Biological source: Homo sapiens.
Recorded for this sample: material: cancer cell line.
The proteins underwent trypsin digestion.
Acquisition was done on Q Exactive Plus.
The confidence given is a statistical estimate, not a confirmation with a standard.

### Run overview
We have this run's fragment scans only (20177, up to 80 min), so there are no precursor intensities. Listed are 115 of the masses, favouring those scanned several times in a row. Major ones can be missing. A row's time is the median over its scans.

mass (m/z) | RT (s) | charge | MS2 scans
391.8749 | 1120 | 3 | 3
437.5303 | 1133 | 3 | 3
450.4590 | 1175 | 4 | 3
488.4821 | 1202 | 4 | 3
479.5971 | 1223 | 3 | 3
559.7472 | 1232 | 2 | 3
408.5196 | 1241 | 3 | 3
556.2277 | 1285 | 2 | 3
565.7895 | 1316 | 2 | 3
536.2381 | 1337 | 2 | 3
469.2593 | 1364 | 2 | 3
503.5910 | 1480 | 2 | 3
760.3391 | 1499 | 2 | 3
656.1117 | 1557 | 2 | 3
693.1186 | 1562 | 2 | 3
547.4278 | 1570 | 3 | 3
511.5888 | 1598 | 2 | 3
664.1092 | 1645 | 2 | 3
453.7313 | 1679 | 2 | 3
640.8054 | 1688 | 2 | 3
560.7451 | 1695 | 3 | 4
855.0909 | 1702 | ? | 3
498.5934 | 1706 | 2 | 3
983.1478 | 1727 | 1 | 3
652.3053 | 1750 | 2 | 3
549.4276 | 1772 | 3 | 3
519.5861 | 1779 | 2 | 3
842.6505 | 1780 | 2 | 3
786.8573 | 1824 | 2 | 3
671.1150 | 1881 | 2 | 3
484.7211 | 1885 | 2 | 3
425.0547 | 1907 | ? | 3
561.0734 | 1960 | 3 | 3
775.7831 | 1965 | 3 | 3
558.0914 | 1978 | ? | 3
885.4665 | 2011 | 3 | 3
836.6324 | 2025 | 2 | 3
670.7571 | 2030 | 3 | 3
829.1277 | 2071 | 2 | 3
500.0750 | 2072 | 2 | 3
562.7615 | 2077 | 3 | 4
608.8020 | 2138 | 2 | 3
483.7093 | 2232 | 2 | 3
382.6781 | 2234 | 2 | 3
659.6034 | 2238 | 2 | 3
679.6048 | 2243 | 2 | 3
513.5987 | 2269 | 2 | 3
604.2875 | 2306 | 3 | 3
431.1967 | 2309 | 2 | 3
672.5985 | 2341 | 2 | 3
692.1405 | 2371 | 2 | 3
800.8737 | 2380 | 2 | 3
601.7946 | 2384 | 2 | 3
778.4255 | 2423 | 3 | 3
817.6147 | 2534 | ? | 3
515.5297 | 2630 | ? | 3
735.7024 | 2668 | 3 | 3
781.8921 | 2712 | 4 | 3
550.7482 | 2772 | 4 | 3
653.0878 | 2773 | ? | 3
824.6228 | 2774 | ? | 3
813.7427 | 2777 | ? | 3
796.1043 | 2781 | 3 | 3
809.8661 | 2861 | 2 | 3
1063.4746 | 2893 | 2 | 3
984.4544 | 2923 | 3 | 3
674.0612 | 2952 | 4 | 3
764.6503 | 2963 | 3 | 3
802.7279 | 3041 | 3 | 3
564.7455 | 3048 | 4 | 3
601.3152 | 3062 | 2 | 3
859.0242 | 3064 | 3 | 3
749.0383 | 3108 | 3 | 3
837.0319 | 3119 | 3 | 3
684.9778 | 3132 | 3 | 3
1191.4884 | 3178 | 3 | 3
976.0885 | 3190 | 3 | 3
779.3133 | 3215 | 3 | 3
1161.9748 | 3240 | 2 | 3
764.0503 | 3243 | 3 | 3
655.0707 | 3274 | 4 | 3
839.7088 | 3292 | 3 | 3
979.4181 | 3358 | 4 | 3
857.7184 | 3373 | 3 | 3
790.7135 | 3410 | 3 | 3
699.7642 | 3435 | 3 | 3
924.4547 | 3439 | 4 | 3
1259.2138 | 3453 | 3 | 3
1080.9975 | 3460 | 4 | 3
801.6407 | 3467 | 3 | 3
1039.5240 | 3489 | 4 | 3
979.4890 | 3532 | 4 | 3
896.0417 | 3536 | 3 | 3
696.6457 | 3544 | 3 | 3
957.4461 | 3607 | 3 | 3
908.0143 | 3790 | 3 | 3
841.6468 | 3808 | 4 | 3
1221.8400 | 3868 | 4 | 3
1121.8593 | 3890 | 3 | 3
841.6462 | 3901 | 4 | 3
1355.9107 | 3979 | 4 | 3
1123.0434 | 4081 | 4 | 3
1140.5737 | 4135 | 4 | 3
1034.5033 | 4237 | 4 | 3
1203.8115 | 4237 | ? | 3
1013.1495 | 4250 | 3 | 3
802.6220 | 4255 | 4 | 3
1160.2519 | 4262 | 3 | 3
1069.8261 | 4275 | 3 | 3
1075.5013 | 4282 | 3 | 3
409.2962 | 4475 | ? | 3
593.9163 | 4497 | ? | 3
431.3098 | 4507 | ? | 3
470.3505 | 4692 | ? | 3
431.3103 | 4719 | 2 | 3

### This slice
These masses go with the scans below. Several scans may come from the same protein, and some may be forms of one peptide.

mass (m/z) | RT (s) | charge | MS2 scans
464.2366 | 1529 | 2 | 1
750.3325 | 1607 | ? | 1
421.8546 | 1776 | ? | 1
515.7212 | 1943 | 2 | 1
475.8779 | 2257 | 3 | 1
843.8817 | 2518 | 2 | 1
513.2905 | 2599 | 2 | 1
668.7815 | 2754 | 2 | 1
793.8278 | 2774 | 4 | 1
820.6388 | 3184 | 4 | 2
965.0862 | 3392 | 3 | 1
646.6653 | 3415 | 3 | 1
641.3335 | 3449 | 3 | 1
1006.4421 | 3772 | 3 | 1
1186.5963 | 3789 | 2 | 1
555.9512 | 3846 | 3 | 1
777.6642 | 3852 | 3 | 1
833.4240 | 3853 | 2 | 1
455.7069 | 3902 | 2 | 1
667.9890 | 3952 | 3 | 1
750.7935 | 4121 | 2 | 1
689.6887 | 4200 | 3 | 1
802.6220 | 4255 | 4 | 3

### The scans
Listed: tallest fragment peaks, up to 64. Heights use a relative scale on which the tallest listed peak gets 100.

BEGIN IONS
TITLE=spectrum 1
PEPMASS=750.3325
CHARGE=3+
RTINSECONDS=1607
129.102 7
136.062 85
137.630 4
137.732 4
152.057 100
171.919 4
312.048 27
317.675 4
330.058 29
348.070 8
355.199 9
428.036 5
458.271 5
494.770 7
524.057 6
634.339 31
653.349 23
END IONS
ID: GGGGSSSSSSELST[Phospho]PEKPPHQR
Chance of being right: 15%
Next best: GGGGSSSSSSELS[Phospho]TPEKPPHQR (prob. 10%); GGGGSS[Phospho]SSSSELSTPEKPPHQR (prob. 5%); GGGGS[Phospho]SSSSSELSTPEKPPHQR (prob. 5%)
Positional isomers that this scan does not fully resolve.
Labelled peaks under the best match: y5^2 317.68 | y8^2 494.77 | y5 634.34

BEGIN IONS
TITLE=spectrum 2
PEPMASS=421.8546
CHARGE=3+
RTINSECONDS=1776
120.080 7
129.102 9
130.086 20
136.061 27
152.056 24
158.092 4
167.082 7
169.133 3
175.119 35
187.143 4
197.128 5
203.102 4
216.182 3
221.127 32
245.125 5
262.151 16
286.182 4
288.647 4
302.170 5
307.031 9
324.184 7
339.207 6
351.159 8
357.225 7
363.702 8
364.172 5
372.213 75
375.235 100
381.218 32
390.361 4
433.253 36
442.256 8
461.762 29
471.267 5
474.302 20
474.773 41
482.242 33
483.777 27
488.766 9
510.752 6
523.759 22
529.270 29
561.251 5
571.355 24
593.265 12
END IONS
ID: TTS[Phospho]RS[Phospho]PVLSR
Chance of being right: 90%
Labelled peaks: y1-NH3 158.09 | y1 175.12 | b2 203.10 | y2-NH3 245.13 | y2 262.15 | y5^2 286.18 | y3-H2O 357.23 | y3 375.24 | y4 474.30 | y8-H3PO4^2 482.24 | y5 571.36

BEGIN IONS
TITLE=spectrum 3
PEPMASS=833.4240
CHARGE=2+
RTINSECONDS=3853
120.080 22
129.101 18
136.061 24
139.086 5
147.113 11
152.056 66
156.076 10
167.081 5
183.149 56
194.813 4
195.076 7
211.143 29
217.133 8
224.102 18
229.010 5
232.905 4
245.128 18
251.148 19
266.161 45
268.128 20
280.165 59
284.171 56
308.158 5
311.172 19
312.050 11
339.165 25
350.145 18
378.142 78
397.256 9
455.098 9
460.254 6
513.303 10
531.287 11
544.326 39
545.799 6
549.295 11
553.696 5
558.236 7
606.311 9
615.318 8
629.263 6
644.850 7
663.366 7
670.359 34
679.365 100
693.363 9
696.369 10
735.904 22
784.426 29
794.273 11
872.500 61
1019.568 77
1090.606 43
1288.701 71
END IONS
ID: PLS[Phospho]PTAFSLQFLHK
Chance of being right: 99%
Labelled peaks: F immonium 120.08 | y1-H2O 129.10 | y1 147.11 | a2 183.15 | b2 211.14 | internal-LH 251.15 | y2-H2O 266.16 | b3-H3PO4 280.17 | y2 284.17 | a3 350.15 | b3 378.14 | y3 397.26 | y4 544.33 | y9^2 545.80 | b6-H3PO4 549.30 | b5-H2O 558.24 | b6-H2O 629.26 | y11^2 644.85 | y12-H3PO4^2 679.37 | b7-H3PO4 696.37 | y13-H3PO4^2 735.90 | precursor-H3PO4^2 784.43 | y7 872.50 | y8 1019.57 | y9 1090.61 | y11 1288.70

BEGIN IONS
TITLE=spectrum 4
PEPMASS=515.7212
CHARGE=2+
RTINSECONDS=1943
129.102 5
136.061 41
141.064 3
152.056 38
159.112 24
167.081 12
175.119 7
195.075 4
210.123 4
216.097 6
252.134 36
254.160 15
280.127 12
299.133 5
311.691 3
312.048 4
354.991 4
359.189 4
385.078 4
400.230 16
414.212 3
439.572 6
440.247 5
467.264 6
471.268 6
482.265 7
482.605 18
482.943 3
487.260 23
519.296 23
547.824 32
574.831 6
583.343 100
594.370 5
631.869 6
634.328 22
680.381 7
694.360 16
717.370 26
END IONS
ID: SQT[Phospho]FSPGAR
Chance of being right: 99%
Labelled peaks: y1 175.12 | b2 216.10 | b3-H3PO4 299.13 | y7-H3PO4^2 359.19 | y4 400.23 | y5 487.26 | y6 634.33 | y7-H3PO4 717.37

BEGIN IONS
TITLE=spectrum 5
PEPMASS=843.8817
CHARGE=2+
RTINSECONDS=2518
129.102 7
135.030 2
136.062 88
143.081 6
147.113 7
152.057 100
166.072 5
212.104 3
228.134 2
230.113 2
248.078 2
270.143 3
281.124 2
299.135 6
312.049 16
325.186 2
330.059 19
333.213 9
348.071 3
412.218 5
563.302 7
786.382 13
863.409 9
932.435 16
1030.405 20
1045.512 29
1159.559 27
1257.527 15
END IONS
ID: AASSLNLS[Phospho]NGETESVK
Chance of being right: 99%
Labelled peaks: y1-H2O 129.10 | b2 143.08 | y1 147.11 | b3-H2O 212.10 | b3 230.11 | b4-H2O 299.14 | y3 333.21 | b5-H2O 412.22 | y5 563.30 | y8 863.41 | y9-H3PO4 932.44 | y9 1030.41 | y10-H3PO4 1045.51 | y11-H3PO4 1159.56 | y11 1257.53

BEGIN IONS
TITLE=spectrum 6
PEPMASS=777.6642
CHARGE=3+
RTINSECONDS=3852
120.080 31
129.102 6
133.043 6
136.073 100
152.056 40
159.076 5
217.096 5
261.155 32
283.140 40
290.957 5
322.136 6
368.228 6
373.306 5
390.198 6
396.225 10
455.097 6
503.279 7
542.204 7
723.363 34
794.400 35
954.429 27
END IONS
ID: SAYPGQITS[Phospho]NMFC[Carbamidomethyl]AGYLEGGK
Chance of being right: 50%
Next best: SAYPGQIT[Phospho]SNMFC[Carbamidomethyl]AGYLEGGK (prob. 30%); SAY[Phospho]PGQITSNMFC[Carbamidomethyl]AGYLEGGK (prob. 5%)
Positional isomers that this scan does not fully resolve.
Labelled peaks under the best match: F immonium 120.08 | y1-H2O 129.10 | C(cam) immonium 133.04 | Y immonium 136.07 | b2 159.08 | y3 261.16 | internal-PGQ 283.14 | b3 322.14 | y4 390.20 | internal-PGQI 396.23 | y5 503.28 | y7 723.36 | y8 794.40 | y9 954.43

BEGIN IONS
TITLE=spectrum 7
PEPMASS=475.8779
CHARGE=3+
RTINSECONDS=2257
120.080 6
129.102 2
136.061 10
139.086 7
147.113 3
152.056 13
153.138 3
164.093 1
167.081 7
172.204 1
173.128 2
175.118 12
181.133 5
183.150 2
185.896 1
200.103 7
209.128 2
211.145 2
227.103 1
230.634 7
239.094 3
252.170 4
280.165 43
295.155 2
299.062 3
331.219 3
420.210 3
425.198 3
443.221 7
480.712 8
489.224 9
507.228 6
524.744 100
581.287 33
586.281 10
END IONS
ID: S[Phospho]PLAQMEEERR
Chance of being right: 99%
Labelled peaks: b2-H3PO4 167.08 | y1 175.12 | internal-PL-CO 183.15 | internal-AQ 200.10 | internal-PL 211.15 | y3^2 230.63 | b3-H3PO4 280.17 | y4^2 295.16 | y2 331.22 | y10^3 420.21 | y6^2 425.20 | precursor-H3PO4^3 443.22 | y7-NH3^2 480.71 | y7^2 489.22 | y8^2 524.74 | y9^2 581.29

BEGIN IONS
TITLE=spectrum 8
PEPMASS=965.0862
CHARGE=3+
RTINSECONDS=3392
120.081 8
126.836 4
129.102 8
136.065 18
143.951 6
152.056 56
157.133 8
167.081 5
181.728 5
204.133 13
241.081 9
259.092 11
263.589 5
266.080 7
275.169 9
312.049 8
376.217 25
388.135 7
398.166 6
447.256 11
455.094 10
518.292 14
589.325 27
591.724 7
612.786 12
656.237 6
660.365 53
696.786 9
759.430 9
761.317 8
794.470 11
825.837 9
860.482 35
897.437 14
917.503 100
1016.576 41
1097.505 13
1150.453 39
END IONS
ID: AIS[Phospho]VRGDSEEAS[Phospho]GAEEEVGTVAAAATAGK
Chance of being right: 55%
Next best: AISVRGDS[Phospho]EEAS[Phospho]GAEEEVGTVAAAATAGK (prob. 45%)
Positional isomers that this scan does not fully resolve.
Labelled peaks under the best match: y1-H2O 129.10 | a2 157.13 | y2 204.13 | internal-EE-H2O 241.08 | internal-EE 259.09 | y3 275.17 | y4 376.22 | internal-EEE 388.14 | y5 447.26 | y6 518.29 | y7 589.33 | y8 660.37 | b14-H3PO4^2 696.79 | y9 759.43 | b15-H3PO4^2 761.32 | b16-H3PO4^2 825.84 | y10 860.48 | b9-H3PO4 897.44 | y11 917.50 | y12 1016.58 | b11-H3PO4 1097.51

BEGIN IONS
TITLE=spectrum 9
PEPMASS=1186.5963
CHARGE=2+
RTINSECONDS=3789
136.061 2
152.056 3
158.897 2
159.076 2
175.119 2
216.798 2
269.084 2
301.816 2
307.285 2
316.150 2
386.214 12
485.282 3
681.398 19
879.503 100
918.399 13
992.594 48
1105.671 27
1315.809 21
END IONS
ID: ASLDSAGGSGSS[Phospho]PILLPTPVVGGPR
Chance of being right: 55%
Next best: ASLDSAGGS[Phospho]GSSPILLPTPVVGGPR (prob. 10%); ASLDS[Phospho]AGGSGSSPILLPTPVVGGPR (prob. 10%); ASLDSAGGSGS[Phospho]SPILLPTPVVGGPR (prob. 10%)
Positional isomers that this scan does not fully resolve.
Labelled peaks under the best match: b2 159.08 | y1 175.12 | internal-SLD 316.15 | y4 386.21 | y5 485.28 | y7 681.40 | y9 879.50 | y10 992.59 | y11 1105.67 | y13 1315.81

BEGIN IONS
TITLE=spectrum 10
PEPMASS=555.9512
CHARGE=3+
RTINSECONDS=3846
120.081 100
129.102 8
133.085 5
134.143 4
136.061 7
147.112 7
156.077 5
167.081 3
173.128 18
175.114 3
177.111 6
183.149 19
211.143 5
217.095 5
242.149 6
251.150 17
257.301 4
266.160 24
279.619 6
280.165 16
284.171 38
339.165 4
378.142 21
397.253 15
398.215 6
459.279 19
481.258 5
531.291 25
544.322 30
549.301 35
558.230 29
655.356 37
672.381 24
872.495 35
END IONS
The same neutral mass as scan 3, at another charge and at about the same time. Shared peaks include scan 3's b2, b3, y1, y2, y3, y4 and y7.
ID: PLS[Phospho]PTAFSLQFLHK
Chance of being right: 99%
Labelled peaks: F immonium 120.08 | y1-H2O 129.10 | y1 147.11 | a2 183.15 | b2 211.14 | internal-LQ 242.15 | internal-LH 251.15 | y2-H2O 266.16 | b3-H3PO4 280.17 | y2 284.17 | b3 378.14 | y3 397.25 | internal-FLH 398.22 | y4 544.32 | b6-H3PO4 549.30 | b5-H2O 558.23 | y5-NH3 655.36 | y5 672.38 | y7 872.50

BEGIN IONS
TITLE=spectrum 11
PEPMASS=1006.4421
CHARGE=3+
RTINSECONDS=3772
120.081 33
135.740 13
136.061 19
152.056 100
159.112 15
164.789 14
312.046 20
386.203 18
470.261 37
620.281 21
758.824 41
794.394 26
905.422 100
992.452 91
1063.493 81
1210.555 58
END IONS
ID: SVITYS[Phospho]PTTGTC[Carbamidomethyl]QMSLFASPTSSEEQK
Chance of being right: 30%
Next best: S[Phospho]VITYSPTTGTC[Carbamidomethyl]QMSLFASPTSSEEQK (prob. 10%); SVITYSPTTGTC[Carbamidomethyl]QMS[Phospho]LFASPTSSEEQK (prob. 5%)
Positional isomers that this scan does not fully resolve.
Labelled peaks under the best match: F immonium 120.08 | a2 159.11 | y3-H2O 386.20 | y5 620.28 | y8 905.42 | y9 992.45 | y10 1063.49 | y11 1210.56

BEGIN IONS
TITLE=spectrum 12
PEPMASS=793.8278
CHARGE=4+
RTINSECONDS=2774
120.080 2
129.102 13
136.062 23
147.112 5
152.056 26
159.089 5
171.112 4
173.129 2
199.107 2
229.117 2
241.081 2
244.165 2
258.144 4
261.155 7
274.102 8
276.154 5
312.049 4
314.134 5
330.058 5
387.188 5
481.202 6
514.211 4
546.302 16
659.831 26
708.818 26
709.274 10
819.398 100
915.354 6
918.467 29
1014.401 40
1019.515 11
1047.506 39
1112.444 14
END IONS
ID: REFITGDVEPTDAESEWHS[Phospho]ENEEEEK
Chance of being right: 75%
Next best: REFITGDVEPTDAES[Phospho]EWHSENEEEEK (prob. 10%)
Positional isomers that this scan does not fully resolve.
Labelled peaks under the best match: F immonium 120.08 | y1-H2O 129.10 | y1 147.11 | W immonium 159.09 | internal-PT-CO 171.11 | internal-PT 199.11 | internal-VE 229.12 | y2-H2O 258.14 | internal-TGD 274.10 | y2 276.15 | internal-PTD 314.13 | y3-H2O 387.19 | internal-PTDAE 514.21 | b4 546.30 | b7 819.40 | y15-H3PO4^2 915.35 | b8 918.47 | y17-H3PO4^2 1014.40 | a9 1019.52 | b9 1047.51 | y9-H3PO4 1112.44

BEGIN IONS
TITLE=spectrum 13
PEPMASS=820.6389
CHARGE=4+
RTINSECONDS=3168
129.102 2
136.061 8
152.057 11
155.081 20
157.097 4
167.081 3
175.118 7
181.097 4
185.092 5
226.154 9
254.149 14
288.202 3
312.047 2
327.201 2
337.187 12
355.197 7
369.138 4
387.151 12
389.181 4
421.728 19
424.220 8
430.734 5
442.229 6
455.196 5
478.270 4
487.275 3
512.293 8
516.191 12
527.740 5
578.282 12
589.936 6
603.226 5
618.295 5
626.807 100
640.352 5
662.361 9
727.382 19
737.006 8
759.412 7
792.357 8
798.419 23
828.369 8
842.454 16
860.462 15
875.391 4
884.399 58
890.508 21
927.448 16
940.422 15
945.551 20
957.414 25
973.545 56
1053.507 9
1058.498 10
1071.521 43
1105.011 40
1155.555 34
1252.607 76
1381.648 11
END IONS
ID: T[Phospho]PPRDLPTIPGVTSPSSDEPPMEASQSHLR
Chance of being right: 99%
Labelled peaks: internal-GV-CO 129.10 | internal-PG 155.08 | internal-GV 157.10 | internal-SP-H2O 167.08 | y1 175.12 | b2-H3PO4 181.10 | internal-SP 185.09 | internal-PGV 254.15 | y2 288.20 | internal-PGVT 355.20 | internal-PSSD 387.15 | b8-H3PO4^2 430.73 | internal-PGVTS 442.23 | internal-EPPM 455.20 | b9-H3PO4^2 487.28 | y4 512.29 | internal-PSSDE 516.19 | y10^2 578.28 | y16^3 589.94 | y11-NH3^2 618.30 | y11^2 626.81 | y5 640.35 | b6-H3PO4 662.36 | y6 727.38 | y21^3 737.01 | b7-H3PO4 759.41 | y14^2 792.36 | y7 798.42 | b8-H3PO4 860.46 | y16-H2O^2 875.39 | y16^2 884.40 | b8-H2O 940.42 | b9-H3PO4 973.55 | b9-H2O 1053.51 | y9 1058.50 | b9 1071.52 | y21^2 1105.01 | y10 1155.56 | y11 1252.61 | y12 1381.65

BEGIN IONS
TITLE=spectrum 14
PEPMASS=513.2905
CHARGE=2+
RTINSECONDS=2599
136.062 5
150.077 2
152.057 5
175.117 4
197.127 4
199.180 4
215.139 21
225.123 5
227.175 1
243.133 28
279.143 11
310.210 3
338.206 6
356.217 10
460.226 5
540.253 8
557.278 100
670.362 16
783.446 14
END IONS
ID: ELLLPGNNR
Chance of being right: 99%
Labelled peaks: y1 175.12 | internal-LL-CO 199.18 | a2 215.14 | b2-H2O 225.12 | internal-LL 227.18 | b2 243.13 | y5^2 279.14 | b3-H2O 338.21 | b3 356.22 | y4 460.23 | y5-NH3 540.25 | y5 557.28 | y6 670.36 | y7 783.45

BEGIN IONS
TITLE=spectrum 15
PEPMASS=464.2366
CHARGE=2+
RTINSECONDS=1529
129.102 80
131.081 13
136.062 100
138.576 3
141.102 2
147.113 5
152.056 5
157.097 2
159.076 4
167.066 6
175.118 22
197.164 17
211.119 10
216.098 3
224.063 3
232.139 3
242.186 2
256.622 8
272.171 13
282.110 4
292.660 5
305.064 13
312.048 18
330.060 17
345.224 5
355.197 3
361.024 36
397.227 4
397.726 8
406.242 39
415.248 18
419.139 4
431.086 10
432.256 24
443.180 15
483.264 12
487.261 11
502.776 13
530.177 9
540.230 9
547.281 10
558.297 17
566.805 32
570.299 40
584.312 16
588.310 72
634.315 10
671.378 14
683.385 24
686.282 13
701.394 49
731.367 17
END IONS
ID: KLS[Phospho]SSLGR
Chance of being right: 50%
Next best: KLSS[Phospho]SLGR (prob. 45%)
Positional isomers that this scan does not fully resolve.
Labelled peaks under the best match: y1 175.12 | y2 232.14 | b2 242.19 | y3 345.22 | precursor-H3PO4^2 415.25 | y4 432.26 | y6-H3PO4 588.31 | y6 686.28 | y7-H3PO4 701.39

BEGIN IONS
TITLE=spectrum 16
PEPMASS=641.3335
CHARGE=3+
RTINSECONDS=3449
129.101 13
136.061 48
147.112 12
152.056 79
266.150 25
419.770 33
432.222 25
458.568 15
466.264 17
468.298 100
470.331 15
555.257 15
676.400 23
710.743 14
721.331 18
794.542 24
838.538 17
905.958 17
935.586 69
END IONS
ID: MASPPAPS[Phospho]PAPPAISPIIK
Chance of being right: 80%
Next best: MAS[Phospho]PPAPSPAPPAISPIIK (prob. 5%)
Positional isomers that this scan does not fully resolve.
Labelled peaks under the best match: y1-H2O 129.10 | y1 147.11 | internal-PPA 266.15 | y8^2 419.77 | internal-PPAIS 466.26 | y9^2 468.30 | y4 470.33 | b6 555.26 | b8-H3PO4 721.33 | y8 838.54 | y9 935.59

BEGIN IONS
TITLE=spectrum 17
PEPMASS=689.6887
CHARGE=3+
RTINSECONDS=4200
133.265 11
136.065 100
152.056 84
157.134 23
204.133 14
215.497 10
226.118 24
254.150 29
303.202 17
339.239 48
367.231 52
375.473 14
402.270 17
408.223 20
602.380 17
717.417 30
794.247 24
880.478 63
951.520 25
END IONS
ID: AIS[Phospho]LPQLNQAAYDSLVVGK
Chance of being right: 99%
Labelled peaks: a2 157.13 | y2 204.13 | internal-PQ 226.12 | b3-H3PO4 254.15 | y3 303.20 | b4-H3PO4 367.23 | y4 402.27 | y6 602.38 | y7 717.42 | y8 880.48 | y9 951.52

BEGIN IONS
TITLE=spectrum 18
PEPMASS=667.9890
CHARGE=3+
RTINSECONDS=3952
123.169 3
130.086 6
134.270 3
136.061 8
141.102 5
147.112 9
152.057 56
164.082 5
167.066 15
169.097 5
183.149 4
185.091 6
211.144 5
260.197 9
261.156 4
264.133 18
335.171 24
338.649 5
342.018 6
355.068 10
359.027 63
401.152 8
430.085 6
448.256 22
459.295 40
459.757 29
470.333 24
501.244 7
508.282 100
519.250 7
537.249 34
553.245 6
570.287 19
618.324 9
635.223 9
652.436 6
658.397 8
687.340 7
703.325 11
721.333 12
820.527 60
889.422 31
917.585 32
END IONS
ID: MAS[Phospho]PPAPSPAPPAIS[Phospho]PIIK
Chance of being right: 85%
Next best: MASPPAPS[Phospho]PAPPAIS[Phospho]PIIK (prob. 5%)
Positional isomers that this scan does not fully resolve.
Labelled peaks under the best match: y1-NH3 130.09 | internal-PA-CO 141.10 | y1 147.11 | internal-PA 169.10 | internal-PI-CO 183.15 | internal-PS 185.09 | internal-PI 211.14 | y2 260.20 | y9-H3PO4^2 459.30 | y8^2 459.76 | y4 470.33 | y9^2 508.28 | b6-H3PO4 537.25 | b6 635.22 | y6-H3PO4 652.44 | b8-H3PO4 721.33 | y8-H3PO4 820.53 | b10-H3PO4 889.42 | y9-H3PO4 917.59

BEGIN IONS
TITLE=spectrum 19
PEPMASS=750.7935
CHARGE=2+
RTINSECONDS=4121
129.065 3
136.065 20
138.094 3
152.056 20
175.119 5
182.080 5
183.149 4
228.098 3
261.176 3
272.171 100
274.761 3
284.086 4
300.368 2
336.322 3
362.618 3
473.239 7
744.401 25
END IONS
ID: S[Phospho]SSSFT[Phospho]PFIDPR
Chance of being right: 20%
Next best: SSSS[Phospho]FT[Phospho]PFIDPR (prob. 20%); SS[Phospho]SSFT[Phospho]PFIDPR (prob. 15%); SSS[Phospho]SFT[Phospho]PFIDPR (prob. 10%)
Positional isomers that this scan does not fully resolve.
Labelled peaks under the best match: y1 175.12 | y2 272.17 | internal-PFID 473.24 | y6 744.40

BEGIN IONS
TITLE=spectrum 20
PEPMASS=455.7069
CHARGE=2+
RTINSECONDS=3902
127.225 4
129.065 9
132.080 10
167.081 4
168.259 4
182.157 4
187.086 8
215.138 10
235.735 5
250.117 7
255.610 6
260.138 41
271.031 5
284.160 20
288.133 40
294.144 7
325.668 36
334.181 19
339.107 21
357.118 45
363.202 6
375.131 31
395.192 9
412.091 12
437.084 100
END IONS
ID: TWLQS[Phospho]PV
Chance of being right: 65%
Labelled peaks: y2 215.14 | a2 260.14 | y3-H3PO4 284.16 | b2 288.13

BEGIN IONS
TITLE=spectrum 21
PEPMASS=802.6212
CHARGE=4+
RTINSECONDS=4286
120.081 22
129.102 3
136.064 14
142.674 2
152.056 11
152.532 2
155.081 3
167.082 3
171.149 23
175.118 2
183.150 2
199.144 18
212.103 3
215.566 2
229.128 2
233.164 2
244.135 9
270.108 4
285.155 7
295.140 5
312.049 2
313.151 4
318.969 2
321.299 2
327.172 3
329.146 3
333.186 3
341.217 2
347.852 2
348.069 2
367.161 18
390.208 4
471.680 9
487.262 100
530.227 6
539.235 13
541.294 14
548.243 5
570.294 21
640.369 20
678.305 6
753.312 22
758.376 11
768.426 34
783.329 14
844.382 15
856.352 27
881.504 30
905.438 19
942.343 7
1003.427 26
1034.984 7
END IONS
ID: VVLGDGVQLPPGDYSTT[Phospho]PGGTLFSTT[Phospho]PGGTR
Chance of being right: 40%
Next best: VVLGDGVQLPPGDYS[Phospho]TTPGGTLFSTT[Phospho]PGGTR (prob. 20%); VVLGDGVQLPPGDYST[Phospho]TPGGTLFSTT[Phospho]PGGTR (prob. 10%); VVLGDGVQLPPGDYSTT[Phospho]PGGTLFS[Phospho]TTPGGTR (prob. 5%)
Positional isomers that this scan does not fully resolve.
Labelled peaks under the best match: F immonium 120.08 | internal-PG 155.08 | a2 171.15 | y1 175.12 | b2 199.14 | internal-PGG 212.10 | y5^2 244.14 | internal-PGD 270.11 | internal-GVQ 285.16 | internal-PGGT 313.15 | internal-GDGV 329.15 | y3 333.19 | internal-VQL 341.22 | internal-PPGD 367.16 | y4 390.21 | y5 487.26 | internal-PPGDY 530.23 | b6 541.29 | y6-H3PO4 570.29 | b7 640.37 | y8-H3PO4 758.38 | b8 768.43 | y8 856.35 | b9 881.50 | y9-H3PO4 905.44 | y9 1003.43

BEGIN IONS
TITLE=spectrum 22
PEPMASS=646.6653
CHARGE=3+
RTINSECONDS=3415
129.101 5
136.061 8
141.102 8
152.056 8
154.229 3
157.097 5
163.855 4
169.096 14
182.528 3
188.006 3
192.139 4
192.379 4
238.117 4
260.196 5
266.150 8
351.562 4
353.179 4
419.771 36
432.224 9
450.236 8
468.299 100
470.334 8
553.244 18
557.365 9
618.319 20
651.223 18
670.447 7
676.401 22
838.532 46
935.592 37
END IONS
ID: M[Oxidation]AS[Phospho]PPAPSPAPPAISPIIK
Chance of being right: 85%
Next best: M[Oxidation]ASPPAPS[Phospho]PAPPAISPIIK (prob. 5%)
Positional isomers that this scan does not fully resolve.
Labelled peaks under the best match: y1-H2O 129.10 | internal-PA-CO 141.10 | internal-PA 169.10 | y2 260.20 | internal-PPA 266.15 | internal-PAPS 353.18 | y8^2 419.77 | internal-PPAPS 450.24 | y9^2 468.30 | y4 470.33 | b6-H3PO4 553.24 | y5 557.37 | b6 651.22 | y6 670.45 | y8 838.53 | y9 935.59

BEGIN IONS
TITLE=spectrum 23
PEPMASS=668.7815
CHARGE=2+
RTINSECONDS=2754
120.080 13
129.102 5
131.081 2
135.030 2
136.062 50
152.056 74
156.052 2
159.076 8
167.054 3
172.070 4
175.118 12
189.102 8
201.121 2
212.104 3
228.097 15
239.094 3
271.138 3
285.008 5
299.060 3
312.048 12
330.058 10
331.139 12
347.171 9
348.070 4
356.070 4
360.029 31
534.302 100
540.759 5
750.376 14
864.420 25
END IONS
ID: SAS[Phospho]FNTDPYVR
Chance of being right: 99%
Labelled peaks: F immonium 120.08 | a2 131.08 | b2 159.08 | y1 175.12 | b3-H3PO4 228.10 | y4 534.30 | y9-H3PO4^2 540.76 | y6 750.38 | y7 864.42

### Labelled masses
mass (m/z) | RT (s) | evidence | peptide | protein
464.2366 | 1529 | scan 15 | KLS[Phospho]SSLGR (site uncertain) | RTKN
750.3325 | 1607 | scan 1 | GGGGSSSSSSELST[Phospho]PEKPPHQR (only a guess) | TSC1, if the peptide is right
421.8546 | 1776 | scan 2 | TTS[Phospho]RS[Phospho]PVLSR | MAP4K4
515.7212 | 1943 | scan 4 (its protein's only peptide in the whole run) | SQT[Phospho]FSPGAR | WWC3 (rests on one peptide)
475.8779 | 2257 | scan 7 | S[Phospho]PLAQMEEERR | SEPTIN7
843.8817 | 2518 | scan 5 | AASSLNLS[Phospho]NGETESVK | MAP4K4
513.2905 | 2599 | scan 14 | ELLLPGNNR | ICAM1
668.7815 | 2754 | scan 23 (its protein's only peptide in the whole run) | SAS[Phospho]FNTDPYVR | AGO2 (rests on one peptide)
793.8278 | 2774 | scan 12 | REFITGDVEPTDAESEWHS[Phospho]ENEEEEK (site uncertain) | NAP1L4
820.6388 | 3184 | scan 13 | T[Phospho]PPRDLPTIPGVTSPSSDEPPMEASQSHLR | EIF4EBP1
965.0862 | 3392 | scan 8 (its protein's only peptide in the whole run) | AIS[Phospho]VRGDSEEAS[Phospho]GAEEEVGTVAAAATAGK (site uncertain) | SALL2 (rests on one peptide)
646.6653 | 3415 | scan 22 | M[Oxidation]AS[Phospho]PPAPSPAPPAISPIIK (site uncertain) | CDC42EP1
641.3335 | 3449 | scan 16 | MASPPAPS[Phospho]PAPPAISPIIK (site uncertain) | CDC42EP1
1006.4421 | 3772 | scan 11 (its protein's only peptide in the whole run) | SVITYS[Phospho]PTTGTC[Carbamidomethyl]QMSLFASPTSSEEQK (only a guess) | ITGB3BP, if the peptide is right (rests on one peptide)
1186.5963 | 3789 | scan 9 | ASLDSAGGSGSS[Phospho]PILLPTPVVGGPR (site uncertain) | RTKN
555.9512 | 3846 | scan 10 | PLS[Phospho]PTAFSLQFLHK | HAL
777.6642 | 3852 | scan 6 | SAYPGQITS[Phospho]NMFC[Carbamidomethyl]AGYLEGGK (site uncertain) | PRSS1 of Bos taurus, a contaminant
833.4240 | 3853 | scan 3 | PLS[Phospho]PTAFSLQFLHK | HAL
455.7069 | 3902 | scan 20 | TWLQS[Phospho]PV (uncertain) | RTKN, if the peptide is right
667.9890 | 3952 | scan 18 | MAS[Phospho]PPAPSPAPPAIS[Phospho]PIIK (site uncertain) | CDC42EP1
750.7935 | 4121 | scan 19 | S[Phospho]SSSFT[Phospho]PFIDPR (only a guess) | MAP4K4, if the peptide is right
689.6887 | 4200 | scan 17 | AIS[Phospho]LPQLNQAAYDSLVVGK | CDC42EP1
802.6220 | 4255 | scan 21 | VVLGDGVQLPPGDYSTT[Phospho]PGGTLFSTT[Phospho]PGGTR (only a guess) | EIF4EBP1, if the peptide is right

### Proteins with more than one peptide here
- Scans 2 and 5: 2 peptides of Mitogen-activated protein kinase kinase kinase kinase 4 (MAP4K4, O95819). These scans cover residues 627-636 and 798-813 of its 1239 residues. Scan 19 may belong here too.
- Scans 9 and 15: 2 peptides of Rhotekin (RTKN, Q9BST9). These scans cover residues 216-223 and 231-255 of its 563 residues. Scan 20 may belong here too.
- Scans 16, 17, 18 and 22: 2 peptides of Cdc42 effector protein 1 (CDC42EP1, Q00587). These scans cover residues 99-117 and 119-137 of its 391 residues.